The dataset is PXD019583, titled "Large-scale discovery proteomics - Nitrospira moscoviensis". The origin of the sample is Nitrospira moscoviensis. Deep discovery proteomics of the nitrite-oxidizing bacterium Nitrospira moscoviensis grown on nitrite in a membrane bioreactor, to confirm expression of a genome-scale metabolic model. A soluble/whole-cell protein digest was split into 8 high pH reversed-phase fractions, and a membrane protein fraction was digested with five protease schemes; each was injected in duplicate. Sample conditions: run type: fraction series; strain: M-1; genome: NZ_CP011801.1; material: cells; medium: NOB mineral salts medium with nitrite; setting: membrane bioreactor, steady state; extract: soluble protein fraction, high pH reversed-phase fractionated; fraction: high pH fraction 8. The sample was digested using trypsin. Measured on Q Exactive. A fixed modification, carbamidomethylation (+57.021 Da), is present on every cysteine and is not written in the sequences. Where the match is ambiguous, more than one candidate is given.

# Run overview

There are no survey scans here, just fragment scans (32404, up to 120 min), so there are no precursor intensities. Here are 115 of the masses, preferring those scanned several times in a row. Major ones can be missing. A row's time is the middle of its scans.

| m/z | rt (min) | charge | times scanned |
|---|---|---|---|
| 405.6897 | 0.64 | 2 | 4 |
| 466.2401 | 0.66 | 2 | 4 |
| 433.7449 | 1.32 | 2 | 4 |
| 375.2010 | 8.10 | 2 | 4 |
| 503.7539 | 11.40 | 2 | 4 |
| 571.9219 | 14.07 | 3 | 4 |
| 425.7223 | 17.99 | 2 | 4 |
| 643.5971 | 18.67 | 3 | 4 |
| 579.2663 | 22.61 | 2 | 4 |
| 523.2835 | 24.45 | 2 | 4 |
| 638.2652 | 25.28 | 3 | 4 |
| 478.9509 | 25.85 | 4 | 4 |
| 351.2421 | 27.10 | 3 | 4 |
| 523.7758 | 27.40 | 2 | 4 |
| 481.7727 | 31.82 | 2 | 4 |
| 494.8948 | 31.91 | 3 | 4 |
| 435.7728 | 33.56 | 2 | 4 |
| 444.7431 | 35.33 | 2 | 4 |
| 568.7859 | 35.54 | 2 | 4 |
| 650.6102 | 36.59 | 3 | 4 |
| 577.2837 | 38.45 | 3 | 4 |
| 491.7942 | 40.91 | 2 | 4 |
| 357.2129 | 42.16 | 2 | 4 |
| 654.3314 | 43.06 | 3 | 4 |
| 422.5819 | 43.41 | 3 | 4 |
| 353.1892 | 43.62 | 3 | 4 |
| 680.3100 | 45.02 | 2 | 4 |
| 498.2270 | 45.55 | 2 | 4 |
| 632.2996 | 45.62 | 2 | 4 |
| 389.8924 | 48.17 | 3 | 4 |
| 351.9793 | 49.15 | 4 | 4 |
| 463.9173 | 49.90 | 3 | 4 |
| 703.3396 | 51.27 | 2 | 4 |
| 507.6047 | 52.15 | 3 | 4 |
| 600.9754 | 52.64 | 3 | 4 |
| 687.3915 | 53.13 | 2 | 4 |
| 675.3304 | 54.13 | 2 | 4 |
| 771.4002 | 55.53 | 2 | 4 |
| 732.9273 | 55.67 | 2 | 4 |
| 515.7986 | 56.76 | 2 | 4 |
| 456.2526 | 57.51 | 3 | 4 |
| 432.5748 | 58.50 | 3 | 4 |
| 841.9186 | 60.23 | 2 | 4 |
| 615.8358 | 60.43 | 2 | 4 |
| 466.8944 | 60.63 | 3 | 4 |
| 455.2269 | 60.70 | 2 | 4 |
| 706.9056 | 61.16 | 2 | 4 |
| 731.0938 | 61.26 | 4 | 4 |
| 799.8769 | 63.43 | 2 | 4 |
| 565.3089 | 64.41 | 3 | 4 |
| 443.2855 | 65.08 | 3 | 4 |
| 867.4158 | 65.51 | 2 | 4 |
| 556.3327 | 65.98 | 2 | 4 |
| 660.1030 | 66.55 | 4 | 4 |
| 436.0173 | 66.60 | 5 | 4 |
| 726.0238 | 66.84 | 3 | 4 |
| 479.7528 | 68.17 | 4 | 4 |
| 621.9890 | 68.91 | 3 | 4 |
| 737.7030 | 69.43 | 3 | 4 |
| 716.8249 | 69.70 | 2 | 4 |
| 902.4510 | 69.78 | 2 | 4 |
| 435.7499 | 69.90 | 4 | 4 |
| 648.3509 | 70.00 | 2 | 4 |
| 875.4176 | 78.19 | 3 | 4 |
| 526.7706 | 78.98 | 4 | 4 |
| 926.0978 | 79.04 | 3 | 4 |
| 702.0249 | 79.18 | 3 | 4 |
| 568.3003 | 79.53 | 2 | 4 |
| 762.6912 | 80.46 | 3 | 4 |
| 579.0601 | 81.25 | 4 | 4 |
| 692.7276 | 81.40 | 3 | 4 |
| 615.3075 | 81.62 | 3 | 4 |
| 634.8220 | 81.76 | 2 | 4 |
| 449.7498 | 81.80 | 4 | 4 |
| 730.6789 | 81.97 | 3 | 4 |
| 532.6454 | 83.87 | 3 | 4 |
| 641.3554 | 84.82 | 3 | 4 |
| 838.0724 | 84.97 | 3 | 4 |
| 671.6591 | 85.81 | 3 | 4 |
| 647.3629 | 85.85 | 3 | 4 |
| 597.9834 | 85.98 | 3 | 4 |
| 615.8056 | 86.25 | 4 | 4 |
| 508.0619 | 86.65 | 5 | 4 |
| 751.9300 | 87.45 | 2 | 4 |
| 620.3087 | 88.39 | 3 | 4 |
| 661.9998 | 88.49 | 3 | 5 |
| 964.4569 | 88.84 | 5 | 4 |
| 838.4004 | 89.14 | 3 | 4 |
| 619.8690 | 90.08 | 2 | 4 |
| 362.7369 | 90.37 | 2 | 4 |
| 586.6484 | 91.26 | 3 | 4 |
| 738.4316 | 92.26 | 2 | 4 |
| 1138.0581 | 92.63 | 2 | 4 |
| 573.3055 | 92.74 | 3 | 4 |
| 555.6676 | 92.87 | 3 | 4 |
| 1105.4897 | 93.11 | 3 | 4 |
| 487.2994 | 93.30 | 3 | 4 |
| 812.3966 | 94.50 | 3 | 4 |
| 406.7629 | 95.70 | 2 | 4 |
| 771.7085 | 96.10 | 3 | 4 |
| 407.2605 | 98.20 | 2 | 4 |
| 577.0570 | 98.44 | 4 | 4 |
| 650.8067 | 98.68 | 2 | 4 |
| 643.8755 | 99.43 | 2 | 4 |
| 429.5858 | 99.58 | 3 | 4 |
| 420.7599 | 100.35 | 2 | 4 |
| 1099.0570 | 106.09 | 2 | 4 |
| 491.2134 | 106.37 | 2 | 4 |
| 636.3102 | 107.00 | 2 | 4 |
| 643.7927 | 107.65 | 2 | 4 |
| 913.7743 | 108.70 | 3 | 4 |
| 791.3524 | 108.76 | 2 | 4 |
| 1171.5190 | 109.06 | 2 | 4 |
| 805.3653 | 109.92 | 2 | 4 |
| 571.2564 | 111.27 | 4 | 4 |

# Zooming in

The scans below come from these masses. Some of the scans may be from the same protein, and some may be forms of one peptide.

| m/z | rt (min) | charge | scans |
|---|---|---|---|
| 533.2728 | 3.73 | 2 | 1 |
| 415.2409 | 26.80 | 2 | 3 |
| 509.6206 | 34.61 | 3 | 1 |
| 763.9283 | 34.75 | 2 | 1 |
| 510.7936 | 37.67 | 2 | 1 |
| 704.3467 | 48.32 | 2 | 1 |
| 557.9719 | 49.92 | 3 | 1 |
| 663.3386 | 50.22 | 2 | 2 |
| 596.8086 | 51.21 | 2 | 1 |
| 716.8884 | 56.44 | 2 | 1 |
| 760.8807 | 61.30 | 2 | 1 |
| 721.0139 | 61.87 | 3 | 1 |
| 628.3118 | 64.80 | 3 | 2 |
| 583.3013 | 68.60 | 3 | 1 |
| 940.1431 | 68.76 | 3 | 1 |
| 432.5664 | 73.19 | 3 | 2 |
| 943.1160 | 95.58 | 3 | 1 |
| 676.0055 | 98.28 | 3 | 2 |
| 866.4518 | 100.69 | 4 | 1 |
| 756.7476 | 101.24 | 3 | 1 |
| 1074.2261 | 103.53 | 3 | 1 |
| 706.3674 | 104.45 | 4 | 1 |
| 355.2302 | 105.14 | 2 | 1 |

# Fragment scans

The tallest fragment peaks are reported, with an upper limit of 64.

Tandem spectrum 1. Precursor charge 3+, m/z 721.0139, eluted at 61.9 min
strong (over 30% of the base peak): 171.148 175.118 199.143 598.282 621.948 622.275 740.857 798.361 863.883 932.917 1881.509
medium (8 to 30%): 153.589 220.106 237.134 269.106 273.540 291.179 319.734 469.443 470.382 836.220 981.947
Assignments:
171.148,a(2)
175.118,y(1)
199.143,b(2)
237.134,VH internal
269.106,HM internal
598.282,y(9)++
621.948,y(15)+++
740.857,y(12)++
798.361,y(13)++
863.883,y(14)++
981.947,y(16)++
Possible identities:
  VVVHMDGLDEYLQSDRER [fairly confident, 90%]
Source protein: Uncharacterized protein (NITMOv2_1725, A0A0K2GB22)

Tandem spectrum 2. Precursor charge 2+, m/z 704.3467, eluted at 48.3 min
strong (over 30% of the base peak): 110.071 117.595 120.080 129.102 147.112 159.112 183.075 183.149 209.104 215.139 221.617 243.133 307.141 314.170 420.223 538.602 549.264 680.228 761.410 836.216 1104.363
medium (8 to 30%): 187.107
Assignments:
129.102,y(1)-H2O
147.112,y(1)
159.112,a(2)
187.107,b(2)
307.141,y(2)
420.223,y(3)
549.264,y(4)
761.410,y(6)
Possible identities:
  VSTNDELVELCK picked at isotope +1 [confident, 99%]
Source protein: Uncharacterized protein (NITMOv2_1725, A0A0K2GB22)

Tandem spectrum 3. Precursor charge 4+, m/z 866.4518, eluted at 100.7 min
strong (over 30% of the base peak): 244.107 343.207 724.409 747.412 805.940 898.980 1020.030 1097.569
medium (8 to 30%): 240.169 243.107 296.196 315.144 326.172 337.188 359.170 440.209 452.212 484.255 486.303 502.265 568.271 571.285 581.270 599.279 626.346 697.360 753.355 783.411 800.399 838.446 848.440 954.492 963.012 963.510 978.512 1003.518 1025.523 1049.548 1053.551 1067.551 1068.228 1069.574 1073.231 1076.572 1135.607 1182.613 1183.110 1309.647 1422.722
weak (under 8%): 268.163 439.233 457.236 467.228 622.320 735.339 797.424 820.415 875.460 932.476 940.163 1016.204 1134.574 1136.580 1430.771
Assignments:
243.107,NQ internal
244.107,b(2)
296.196,PVV internal
315.144,b(3)
326.172,PDI internal
343.207,y(3)
359.170,WAT internal
440.209,PDIN internal
452.212,PQEP internal
568.271,PDINQ internal
626.346,y(10)++
697.360,y(6)
724.409,y(12)++
797.424,y(13)-NH3++
800.399,b(7)
805.940,y(13)++
898.980,y(14)++
954.492,b(24)+++
963.012,y(15)++
963.510,y(15)++ isotope
1020.030,y(16)++
1049.548,y(26)+++
1069.574,a(10)
1073.231,y(27)+++
1076.572,y(17)++
1097.569,b(10)
1182.613,y(19)++
1183.110,y(19)++ isotope
1309.647,b(12)
1422.722,b(13)
Possible identities:
  GWATLDRPTVPDINQWYPVVWLRPQEPAR picked at isotope +2 [confident, 99%]
Source protein: TPM domain-containing protein (NITMOv2_3680, A0A0K2GHH3)

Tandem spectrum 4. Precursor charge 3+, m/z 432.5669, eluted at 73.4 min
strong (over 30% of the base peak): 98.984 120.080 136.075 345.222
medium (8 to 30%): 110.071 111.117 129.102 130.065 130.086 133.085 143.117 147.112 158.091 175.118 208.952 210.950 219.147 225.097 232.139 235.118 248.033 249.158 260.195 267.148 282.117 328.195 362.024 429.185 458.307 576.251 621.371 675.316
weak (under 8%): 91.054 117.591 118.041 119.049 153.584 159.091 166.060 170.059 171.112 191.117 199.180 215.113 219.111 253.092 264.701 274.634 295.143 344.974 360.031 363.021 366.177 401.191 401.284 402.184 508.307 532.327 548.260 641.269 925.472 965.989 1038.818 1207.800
Assignments:
110.071,imm(H)
120.080,imm(F)
136.075,imm(Y)
143.117,LG-CO internal
158.091,y(1)-NH3
171.112,LG internal
175.118,y(1)
215.113,y(2)-NH3
225.097,b(2)
232.139,y(2)
267.148,FF-CO internal
282.117,b(3)
295.143,FF internal
328.195,y(3)-NH3
345.222,y(3)
401.191,a(4)
429.185,b(4)
458.307,y(4)
548.260,a(5)
576.251,b(5)
621.371,y(5)
675.316,b(6)
Possible identities:
  SHGFFVYILGR [confident, 99%]
Source protein: Uncharacterized protein (NITMOv2_1725, A0A0K2GB22)

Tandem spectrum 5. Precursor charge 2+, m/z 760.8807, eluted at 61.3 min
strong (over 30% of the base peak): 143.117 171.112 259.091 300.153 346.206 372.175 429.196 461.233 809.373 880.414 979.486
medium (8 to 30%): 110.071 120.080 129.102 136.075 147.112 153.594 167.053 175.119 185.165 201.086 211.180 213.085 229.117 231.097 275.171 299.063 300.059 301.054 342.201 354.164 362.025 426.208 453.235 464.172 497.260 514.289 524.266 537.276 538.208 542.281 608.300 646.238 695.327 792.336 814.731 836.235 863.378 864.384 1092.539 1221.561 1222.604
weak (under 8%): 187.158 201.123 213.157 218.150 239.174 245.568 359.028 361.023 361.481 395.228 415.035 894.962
Assignments:
120.080,imm(F)
129.102,y(1)-H2O
143.117,a(2)
147.112,y(1)
171.112,b(2)
185.165,LV-CO internal
201.123,y(2)-NH3
213.157,LV internal
218.150,y(2)
229.117,VE internal
231.097,EE-CO internal
259.091,EE internal
275.171,y(3)
300.153,b(3)
342.201,ELV internal
346.206,y(4)
354.164,EEL-H2O internal
372.175,EEL internal
429.196,b(4)
461.233,y(5)
514.289,a(5)
524.266,b(5)-H2O
542.281,b(5)
608.300,y(6)
695.327,y(7)
809.373,y(8)
863.378,y(9)-NH3
864.384,y(9)-NH3 isotope
880.414,y(9)
979.486,y(10)
Possible identities:
  AVEELVANSFDAGAK [confident, 99%]
Source protein: Uncharacterized protein (NITMOv2_1725, A0A0K2GB22)

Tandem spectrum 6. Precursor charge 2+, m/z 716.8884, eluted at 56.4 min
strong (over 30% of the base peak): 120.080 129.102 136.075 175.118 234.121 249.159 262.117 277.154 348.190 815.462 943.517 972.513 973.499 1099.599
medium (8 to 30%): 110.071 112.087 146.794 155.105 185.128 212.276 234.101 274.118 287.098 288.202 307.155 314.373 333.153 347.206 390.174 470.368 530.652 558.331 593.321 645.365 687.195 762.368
Assignments:
112.087,imm(R-NH3)
136.075,imm(Y)
175.118,y(1)
249.159,a(2)
277.154,b(2)
348.190,b(3)
558.331,b(5)
762.368,y(7)
972.513,y(9)
Possible identities:
  YIALPLGTTQAER [confident, 99%]
Source protein: Uncharacterized protein (NITMOv2_1725, A0A0K2GB22)

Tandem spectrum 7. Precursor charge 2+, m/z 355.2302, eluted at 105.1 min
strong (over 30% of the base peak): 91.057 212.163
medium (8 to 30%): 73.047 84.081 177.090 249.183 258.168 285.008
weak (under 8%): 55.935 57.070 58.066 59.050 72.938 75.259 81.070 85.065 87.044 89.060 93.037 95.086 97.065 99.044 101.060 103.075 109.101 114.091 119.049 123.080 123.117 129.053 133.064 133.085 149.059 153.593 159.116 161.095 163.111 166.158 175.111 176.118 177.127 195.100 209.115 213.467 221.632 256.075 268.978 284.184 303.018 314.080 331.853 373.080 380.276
Assignments: no ion series assigned
Possible identities: not identified

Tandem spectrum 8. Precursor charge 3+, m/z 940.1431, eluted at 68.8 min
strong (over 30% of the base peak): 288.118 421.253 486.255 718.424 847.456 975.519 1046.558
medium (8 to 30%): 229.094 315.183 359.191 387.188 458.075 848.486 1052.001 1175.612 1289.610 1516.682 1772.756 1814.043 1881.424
Assignments:
288.118,b(3)
359.191,a(4)
387.188,b(4)
421.253,y(3)
486.255,b(5)
718.424,y(6)
847.456,y(7)
975.519,y(8)
1046.558,y(9)
1175.612,y(10)
Possible identities:
  TGEVVVTTQATQATAANEAQEPTVFVR [fairly confident, 90%]
Source protein: Putative Glycosyl hydrolase, family 13 (NITMOv2_1021, A0A0K2G926)

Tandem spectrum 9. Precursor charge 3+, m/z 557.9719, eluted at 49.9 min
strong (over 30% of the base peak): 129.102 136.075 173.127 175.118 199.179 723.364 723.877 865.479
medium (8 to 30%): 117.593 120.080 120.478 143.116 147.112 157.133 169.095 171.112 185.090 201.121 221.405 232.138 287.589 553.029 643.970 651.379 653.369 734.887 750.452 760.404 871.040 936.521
Assignments:
136.075,imm(Y)
175.118,y(1)
199.179,a(2)
651.379,y(5)
723.364,y(12)++
750.452,y(6)
865.479,y(7)
936.521,y(8)
Possible identities:
  LLKDEHADVSLYLR [fairly confident, 90%]
Source protein: Biopolymer transport protein ExbD (exbD, A0A0K2GGM3)

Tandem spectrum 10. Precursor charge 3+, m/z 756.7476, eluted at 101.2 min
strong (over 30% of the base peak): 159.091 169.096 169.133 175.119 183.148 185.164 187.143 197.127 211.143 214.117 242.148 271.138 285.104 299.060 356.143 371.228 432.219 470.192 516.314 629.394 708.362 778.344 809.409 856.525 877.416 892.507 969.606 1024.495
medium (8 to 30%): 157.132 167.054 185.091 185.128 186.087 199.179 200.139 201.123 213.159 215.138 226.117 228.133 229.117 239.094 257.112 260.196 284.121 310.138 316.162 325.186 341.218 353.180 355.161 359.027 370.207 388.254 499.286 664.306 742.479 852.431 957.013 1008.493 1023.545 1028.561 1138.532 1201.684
Assignments:
214.117,b(2)
260.196,y(2)
271.138,b(3)
341.218,LNL internal
353.180,b(4)-NH3
370.207,b(4)
371.228,y(3)-NH3
388.254,y(3)
499.286,y(4)-NH3
516.314,y(4)
629.394,y(5)
742.479,y(6)
856.525,y(7)
892.507,y(15)++
969.606,y(8)
1201.684,y(10)
Possible identities:
  VNGVDIRDPTTMLNLLQQLK [confident, 99%]
Source protein: General secretion pathway protein C (NITMOv2_2104, A0A0K2GC34)

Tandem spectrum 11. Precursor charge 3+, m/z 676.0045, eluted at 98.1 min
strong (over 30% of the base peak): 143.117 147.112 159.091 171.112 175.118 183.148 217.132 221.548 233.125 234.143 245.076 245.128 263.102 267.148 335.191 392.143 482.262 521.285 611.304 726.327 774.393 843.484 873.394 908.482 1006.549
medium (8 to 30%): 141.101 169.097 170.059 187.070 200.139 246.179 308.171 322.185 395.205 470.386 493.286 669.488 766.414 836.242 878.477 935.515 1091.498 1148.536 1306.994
Assignments:
143.117,GL-CO internal
147.112,y(1)
171.112,GL internal
217.132,PF-CO internal
233.125,y(4)-NH3++
234.143,y(2)
245.076,DE internal
245.128,PF internal
263.102,FD internal
308.171,GLH internal
335.191,y(3)
392.143,FDE internal
482.262,y(4)
493.286,a(5)
521.285,b(5)
611.304,y(5)
726.327,y(6)
873.394,y(7)
878.477,b(8)
935.515,b(9)
1006.549,b(10)
1091.498,y(9)
1148.536,y(10)
Possible identities:
  VNGLHPFIGAFFDEFTSK [confident, 99%]
Source protein: Uncharacterized protein (NITMOv2_1725, A0A0K2GB22)

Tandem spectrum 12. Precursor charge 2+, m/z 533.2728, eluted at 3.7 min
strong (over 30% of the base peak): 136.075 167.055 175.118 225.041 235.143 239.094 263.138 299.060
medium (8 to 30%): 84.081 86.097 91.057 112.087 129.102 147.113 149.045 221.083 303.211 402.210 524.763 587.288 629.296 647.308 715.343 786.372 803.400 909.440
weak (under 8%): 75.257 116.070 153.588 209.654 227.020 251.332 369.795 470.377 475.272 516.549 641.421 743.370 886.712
Assignments:
112.087,imm(R-NH3)
136.075,imm(Y)
175.118,y(1)
235.143,a(2)
263.138,b(2)
402.210,y(7)++
475.272,y(4)
524.763,p-NH3++
587.288,y(5)-NH3
715.343,y(6)-NH3
786.372,y(7)-NH3
803.400,y(7)
Possible identities:
  YVAQESGRR [fairly confident, 90%]
Source protein: Uncharacterized protein (NITMOv2_1725, A0A0K2GB22)

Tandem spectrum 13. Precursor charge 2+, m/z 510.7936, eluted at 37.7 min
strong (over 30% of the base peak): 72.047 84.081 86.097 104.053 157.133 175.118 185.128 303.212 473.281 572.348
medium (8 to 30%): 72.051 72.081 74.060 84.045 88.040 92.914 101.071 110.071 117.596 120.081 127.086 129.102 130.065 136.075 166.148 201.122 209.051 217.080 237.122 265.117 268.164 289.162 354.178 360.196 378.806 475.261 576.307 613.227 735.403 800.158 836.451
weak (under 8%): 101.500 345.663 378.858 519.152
Assignments:
72.081,imm(V)
74.060,imm(T)
86.097,imm(L/I)
136.075,imm(Y)
157.133,a(2)
175.118,y(1)
185.128,b(2)
237.122,TY-CO internal
265.117,TY internal
268.164,b(3)-H2O
289.162,y(2)
360.196,y(3)
473.281,y(4)
572.348,y(5)
735.403,y(6)
836.451,y(7)
Possible identities:
  LATYVLANR [confident, 99%]
Source protein: Uncharacterized protein (NITMOv2_1725, A0A0K2GB22)

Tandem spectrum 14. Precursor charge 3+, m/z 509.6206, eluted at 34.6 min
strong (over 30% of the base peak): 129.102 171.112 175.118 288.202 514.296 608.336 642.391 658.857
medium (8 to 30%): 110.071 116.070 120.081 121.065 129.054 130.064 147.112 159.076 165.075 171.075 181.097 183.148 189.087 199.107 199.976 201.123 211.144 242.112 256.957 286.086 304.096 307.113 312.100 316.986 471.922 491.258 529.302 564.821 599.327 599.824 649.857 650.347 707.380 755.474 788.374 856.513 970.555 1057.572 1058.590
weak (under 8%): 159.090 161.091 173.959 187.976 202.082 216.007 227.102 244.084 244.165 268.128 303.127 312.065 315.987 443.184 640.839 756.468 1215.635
Assignments:
159.076,SA internal
161.091,TS-CO internal
171.075,TS-H2O internal
171.112,PT-CO internal
175.118,y(1)
181.097,PT-H2O internal
183.148,a(2)
189.087,TS internal
199.107,PT internal
202.082,SN internal
211.144,b(2)
227.102,PE internal
288.202,y(2)
303.127,SNT internal
514.296,y(4)
529.302,y(9)++
564.821,y(10)++
599.327,y(11)-H2O++
599.824,y(11)-NH3++
608.336,y(11)++
642.391,y(5)
649.857,y(12)-H2O++
650.347,y(12)-NH3++
658.857,y(12)++
707.380,y(13)++
755.474,y(6)
856.513,y(7)
Possible identities:
  LPTSASNTIKPEIR [confident, 99%]
Source protein: Biopolymer transport protein ExbD (exbD, A0A0K2GGM3)

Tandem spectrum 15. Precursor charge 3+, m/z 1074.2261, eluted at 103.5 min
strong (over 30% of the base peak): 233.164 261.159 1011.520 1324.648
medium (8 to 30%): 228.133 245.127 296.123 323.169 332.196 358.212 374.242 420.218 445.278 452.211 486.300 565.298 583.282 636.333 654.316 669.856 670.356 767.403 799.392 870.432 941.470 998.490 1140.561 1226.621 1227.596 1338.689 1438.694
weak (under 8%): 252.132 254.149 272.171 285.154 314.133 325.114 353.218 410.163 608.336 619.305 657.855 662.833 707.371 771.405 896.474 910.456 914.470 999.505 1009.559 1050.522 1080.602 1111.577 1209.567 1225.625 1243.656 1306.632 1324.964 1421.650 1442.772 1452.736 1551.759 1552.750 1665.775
Assignments:
228.133,LN internal
233.164,a(2)
245.127,PF internal
261.159,b(2)
285.154,GLN internal
296.123,PSE-H2O internal
314.133,PSE internal
323.169,PPQ internal
332.196,FIA internal
358.212,PFI internal
374.242,b(3)
420.218,y(4)
445.278,b(4)
452.211,PPQE internal
565.298,PPQEL internal
583.282,y(5)
636.333,PPQELA internal
654.316,y(6)
662.833,y(12)++
767.403,y(7)
896.474,b(8)
914.470,y(8)
1009.559,b(9)
1011.520,y(9)
1080.602,b(10)
1140.561,y(10)
1227.596,y(11)
1243.656,b(11)
1306.632,y(12)-H2O
1324.648,y(12)
1421.650,y(13)-NH3
1438.694,y(13)
1442.772,b(14)
1551.759,y(14)
1552.750,y(14) isotope
Possible identities:
  IFIAPPQELAYAAGLNLNPSEPFIAYGSTR [confident, 99%]
Source protein: Putative Glycosyl transferase, family 39 (NITMOv2_4436, A0A0K2GIN5)

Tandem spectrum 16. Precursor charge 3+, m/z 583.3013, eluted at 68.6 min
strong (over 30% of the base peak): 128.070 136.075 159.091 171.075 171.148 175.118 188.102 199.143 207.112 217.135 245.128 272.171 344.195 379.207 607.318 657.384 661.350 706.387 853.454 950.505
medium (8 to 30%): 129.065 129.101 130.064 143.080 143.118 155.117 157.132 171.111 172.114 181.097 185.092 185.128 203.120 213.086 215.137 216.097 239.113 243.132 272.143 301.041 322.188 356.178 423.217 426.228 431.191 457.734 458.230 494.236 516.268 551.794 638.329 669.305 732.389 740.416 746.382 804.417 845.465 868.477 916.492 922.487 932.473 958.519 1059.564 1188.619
Assignments:
129.101,y(1)-H2O
217.135,a(2)
245.128,b(2)
516.268,y(4)-NH3
638.329,y(12)++
661.350,y(6)
732.389,y(7)
845.465,y(8)
916.492,y(9)
Possible identities:
  MIIDPDFALAGAEKEK [fairly confident, 90%]
Source protein: Uncharacterized protein (NITMOv2_1725, A0A0K2GB22)

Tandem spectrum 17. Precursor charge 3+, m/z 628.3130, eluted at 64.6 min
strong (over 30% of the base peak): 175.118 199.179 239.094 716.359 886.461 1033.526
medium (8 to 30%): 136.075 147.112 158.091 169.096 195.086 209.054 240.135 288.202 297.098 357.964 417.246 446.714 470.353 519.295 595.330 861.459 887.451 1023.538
Assignments:
158.091,y(1)-NH3
175.118,y(1)
195.086,GH internal
199.179,a(2)
288.202,y(2)
417.246,y(3)
716.359,y(6)
886.461,y(8)
1033.526,y(9)
Possible identities:
  LINAEDGHFGISPDELR [fairly confident, 90%]
Source protein: Uncharacterized protein (NITMOv2_1725, A0A0K2GB22)

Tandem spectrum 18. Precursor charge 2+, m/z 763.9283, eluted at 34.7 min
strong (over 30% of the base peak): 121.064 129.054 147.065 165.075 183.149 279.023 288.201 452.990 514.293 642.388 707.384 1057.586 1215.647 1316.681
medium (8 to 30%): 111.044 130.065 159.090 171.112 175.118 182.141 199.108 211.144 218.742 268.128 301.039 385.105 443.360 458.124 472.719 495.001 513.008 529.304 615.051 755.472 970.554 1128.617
Same neutral mass as scan 14, at another charge and at about the same time. Recurring here: scan 14's b(2), y(1), y(2), y(4), y(5), y(6), y(9)++ and y(13)++.
Assignments:
171.112,PT-CO internal
175.118,y(1)
183.149,a(2)
199.108,PT internal
211.144,b(2)
288.201,y(2)
514.293,y(4)
529.304,y(9)++
642.388,y(5)
707.384,y(13)++
755.472,y(6)
970.554,y(8)
1057.586,y(9)
1128.617,y(10)
1215.647,y(11)
1316.681,y(12)
Possible identities:
  LPTSASNTIKPEIR [confident, 99%]
Source protein: Biopolymer transport protein ExbD (exbD, A0A0K2GGM3)

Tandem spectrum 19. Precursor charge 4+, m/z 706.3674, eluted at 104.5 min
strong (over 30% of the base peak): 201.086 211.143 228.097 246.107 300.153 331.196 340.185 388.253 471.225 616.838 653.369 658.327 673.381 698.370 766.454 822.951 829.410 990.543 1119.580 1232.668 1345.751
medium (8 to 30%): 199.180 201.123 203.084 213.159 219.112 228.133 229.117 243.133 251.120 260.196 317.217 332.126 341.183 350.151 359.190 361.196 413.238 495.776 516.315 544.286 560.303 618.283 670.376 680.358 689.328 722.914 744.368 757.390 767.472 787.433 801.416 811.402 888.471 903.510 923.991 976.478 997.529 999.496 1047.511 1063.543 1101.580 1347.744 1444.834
Assignments:
201.086,AE internal
201.123,EV-CO internal
203.084,AM internal
211.143,LP internal
213.159,VL internal
219.112,FA internal
228.097,b(3)-H2O
229.117,EV internal
243.133,LE internal
246.107,b(3)
260.196,y(2)
300.153,AEV internal
317.217,y(3)
331.196,a(4)
332.126,MAE internal
340.185,PLE internal
341.183,b(4)-H2O
350.151,MFA internal
359.190,b(4)
388.253,y(4)
413.238,AEVL internal
471.225,PLEM internal
495.776,y(9)++
516.315,y(5)
560.303,y(10)++
616.838,y(11)++
653.369,y(6)
670.376,a(7)
673.381,y(12)++
680.358,b(7)-H2O
689.328,PLEMFA internal
698.370,b(7)
722.914,y(13)++
766.454,y(7)
787.433,y(14)++
801.416,a(8)
811.402,b(8)-H2O
822.951,y(15)++
829.410,b(8)
888.471,y(16)++
903.510,y(8)
923.991,y(17)++
976.478,b(9)
990.543,y(9)
997.529,y(18)++
1047.511,b(10)
1101.580,y(10)-H2O
1119.580,y(10)
1232.668,y(11)
1345.751,y(12)
1444.834,y(13)
Possible identities:
  TSGLPLEMFAMAEVLLESHLHQAGLK [confident, 99%]
Source protein: Uncharacterized protein (NITMOv2_1725, A0A0K2GB22)

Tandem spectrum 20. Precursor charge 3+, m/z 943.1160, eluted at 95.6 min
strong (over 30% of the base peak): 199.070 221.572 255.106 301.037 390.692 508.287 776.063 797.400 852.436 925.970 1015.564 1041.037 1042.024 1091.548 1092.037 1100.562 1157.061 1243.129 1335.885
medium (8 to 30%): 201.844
Assignments:
199.070,b(2)-H2O
508.287,y(9)++
852.436,y(15)++
925.970,y(16)++
1015.564,y(9)
1041.037,y(18)++
1091.548,y(19)++
1157.061,y(20)++
Possible identities:
  DTAGGIMTTEFFSLPEDATAQEAIRR [tentative, 60%]
Source protein: Magnesium transporter MgtE (mgtE, A0A0K2GGS2), if the peptide is right

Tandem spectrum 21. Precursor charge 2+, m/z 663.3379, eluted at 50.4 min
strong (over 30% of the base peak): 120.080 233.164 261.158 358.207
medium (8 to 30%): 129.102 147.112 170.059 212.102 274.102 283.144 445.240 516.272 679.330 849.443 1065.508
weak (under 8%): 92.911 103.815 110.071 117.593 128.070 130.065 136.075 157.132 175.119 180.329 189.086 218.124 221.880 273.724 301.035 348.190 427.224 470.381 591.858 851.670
Assignments:
120.080,imm(F)
129.102,y(1)-H2O
136.075,imm(Y)
147.112,y(1)
212.102,PN internal
233.164,a(2)
261.158,b(2)
274.102,SEG internal
348.190,b(3)
358.207,y(3)
427.224,y(4)-H2O
445.240,y(4)
516.272,y(5)
679.330,y(6)
849.443,y(8)
1065.508,b(10)
Possible identities:
  LFSEGLYASPNK [confident, 99%]
Source protein: Uncharacterized protein (NITMOv2_1725, A0A0K2GB22)

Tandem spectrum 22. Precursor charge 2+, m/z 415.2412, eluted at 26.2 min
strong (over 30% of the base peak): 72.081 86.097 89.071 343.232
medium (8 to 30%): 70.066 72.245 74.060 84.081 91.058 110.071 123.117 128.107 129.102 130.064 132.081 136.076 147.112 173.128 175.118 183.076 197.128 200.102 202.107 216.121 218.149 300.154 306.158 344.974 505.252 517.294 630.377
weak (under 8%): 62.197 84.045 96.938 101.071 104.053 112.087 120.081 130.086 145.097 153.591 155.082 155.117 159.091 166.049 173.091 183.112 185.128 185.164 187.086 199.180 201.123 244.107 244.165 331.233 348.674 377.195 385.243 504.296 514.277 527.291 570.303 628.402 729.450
Assignments:
84.045,imm(Q-NH3)
84.081,imm(K-NH3)
86.097,imm(L/I)
101.071,imm(Q)
129.102,y(1)-H2O
130.086,y(1)-NH3
147.112,y(1)
183.076,b(2)-NH3
200.102,b(2)
201.123,y(2)-NH3
218.149,y(2)
300.154,LAD internal
331.233,y(3)
517.294,y(5)
630.377,y(6)
Possible identities:
  AQLADLAK [confident, 99%]
Source protein: TPM domain-containing protein (NITMOv2_3680, A0A0K2GHH3)

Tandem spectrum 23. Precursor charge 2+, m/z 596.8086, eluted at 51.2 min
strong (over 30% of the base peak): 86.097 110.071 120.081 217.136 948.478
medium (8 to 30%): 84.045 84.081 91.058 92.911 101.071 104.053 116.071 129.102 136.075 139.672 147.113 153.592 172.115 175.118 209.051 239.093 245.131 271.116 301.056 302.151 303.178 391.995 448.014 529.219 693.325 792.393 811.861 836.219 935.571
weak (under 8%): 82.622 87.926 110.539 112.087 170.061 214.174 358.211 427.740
Assignments:
84.045,imm(E-H2O)
86.097,imm(L/I)
101.071,imm(Q)
104.053,imm(M)
112.087,imm(R-NH3)
120.081,imm(F)
175.118,y(1)
217.136,a(2)
245.131,b(2)
302.151,b(3)
303.178,y(2)
693.325,y(5)
792.393,y(6)
948.478,y(8)
Possible identities:
  MIGVVFNEQR [confident, 99%]
Source protein: General secretion pathway protein C (NITMOv2_2104, A0A0K2GC34)

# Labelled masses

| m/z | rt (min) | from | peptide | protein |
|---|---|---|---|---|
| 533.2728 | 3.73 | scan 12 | YVAQESGRR | Uncharacterized protein (A0A0K2GB22) |
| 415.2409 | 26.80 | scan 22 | AQLADLAK | TPM domain-containing protein (A0A0K2GHH3) |
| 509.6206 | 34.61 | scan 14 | LPTSASNTIKPEIR | exbD |
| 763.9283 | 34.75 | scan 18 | LPTSASNTIKPEIR | exbD |
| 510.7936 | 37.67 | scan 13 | LATYVLANR | Uncharacterized protein (A0A0K2GB22) |
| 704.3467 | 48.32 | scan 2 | VSTNDELVELCK picked at isotope +1 | Uncharacterized protein (A0A0K2GB22) |
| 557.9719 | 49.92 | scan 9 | LLKDEHADVSLYLR | exbD |
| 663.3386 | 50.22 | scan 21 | LFSEGLYASPNK | Uncharacterized protein (A0A0K2GB22) |
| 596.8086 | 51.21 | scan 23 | MIGVVFNEQR | General secretion pathway protein C (A0A0K2GC34) |
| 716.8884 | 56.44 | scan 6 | YIALPLGTTQAER | Uncharacterized protein (A0A0K2GB22) |
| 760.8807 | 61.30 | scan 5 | AVEELVANSFDAGAK | Uncharacterized protein (A0A0K2GB22) |
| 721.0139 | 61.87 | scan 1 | VVVHMDGLDEYLQSDRER | Uncharacterized protein (A0A0K2GB22) |
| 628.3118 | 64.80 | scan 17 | LINAEDGHFGISPDELR | Uncharacterized protein (A0A0K2GB22) |
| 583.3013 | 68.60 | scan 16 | MIIDPDFALAGAEKEK | Uncharacterized protein (A0A0K2GB22) |
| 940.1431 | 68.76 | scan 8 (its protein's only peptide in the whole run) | TGEVVVTTQATQATAANEAQEPTVFVR | Putative Glycosyl hydrolase, family 13 (A0A0K2G926) (rests on one peptide) |
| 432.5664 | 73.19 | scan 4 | SHGFFVYILGR | Uncharacterized protein (A0A0K2GB22) |
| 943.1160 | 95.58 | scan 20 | DTAGGIMTTEFFSLPEDATAQEAIRR (uncertain) | mgtE, if the peptide is right |
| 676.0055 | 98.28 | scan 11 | VNGLHPFIGAFFDEFTSK | Uncharacterized protein (A0A0K2GB22) |
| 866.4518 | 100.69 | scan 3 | GWATLDRPTVPDINQWYPVVWLRPQEPAR picked at isotope +2 | TPM domain-containing protein (A0A0K2GHH3) |
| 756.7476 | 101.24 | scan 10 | VNGVDIRDPTTMLNLLQQLK | General secretion pathway protein C (A0A0K2GC34) |
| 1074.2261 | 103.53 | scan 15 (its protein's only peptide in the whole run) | IFIAPPQELAYAAGLNLNPSEPFIAYGSTR | Putative Glycosyl transferase, family 39 (A0A0K2GIN5) (rests on one peptide) |
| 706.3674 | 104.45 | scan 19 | TSGLPLEMFAMAEVLLESHLHQAGLK | Uncharacterized protein (A0A0K2GB22) |
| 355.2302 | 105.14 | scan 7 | no label | - |

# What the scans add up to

- Scans 1, 2, 4, 5, 6, 11, 12, 13, 16, 17, 19 and 21: 12 peptides of Uncharacterized protein (NITMOv2_1725, A0A0K2GB22). These scans cover residues 1-16, 28-54, 117-125, 321-348, 357-374, 444-456, 501-544, 561-569 and 798-809 of its 851 residues.
- Scans 3 and 22: 2 peptides of TPM domain-containing protein (NITMOv2_3680, A0A0K2GHH3). These scans cover residues 110-117 and 180-208 of its 256 residues.
- Scans 9, 14 and 18: 2 peptides of Biopolymer transport protein ExbD (exbD, A0A0K2GGM3). These scans cover residues 45-58 and 87-100 of its 147 residues.
- Scans 10 and 23: 2 peptides of General secretion pathway protein C (NITMOv2_2104, A0A0K2GC34). These scans cover residues 107-116 and 255-274 of its 297 residues.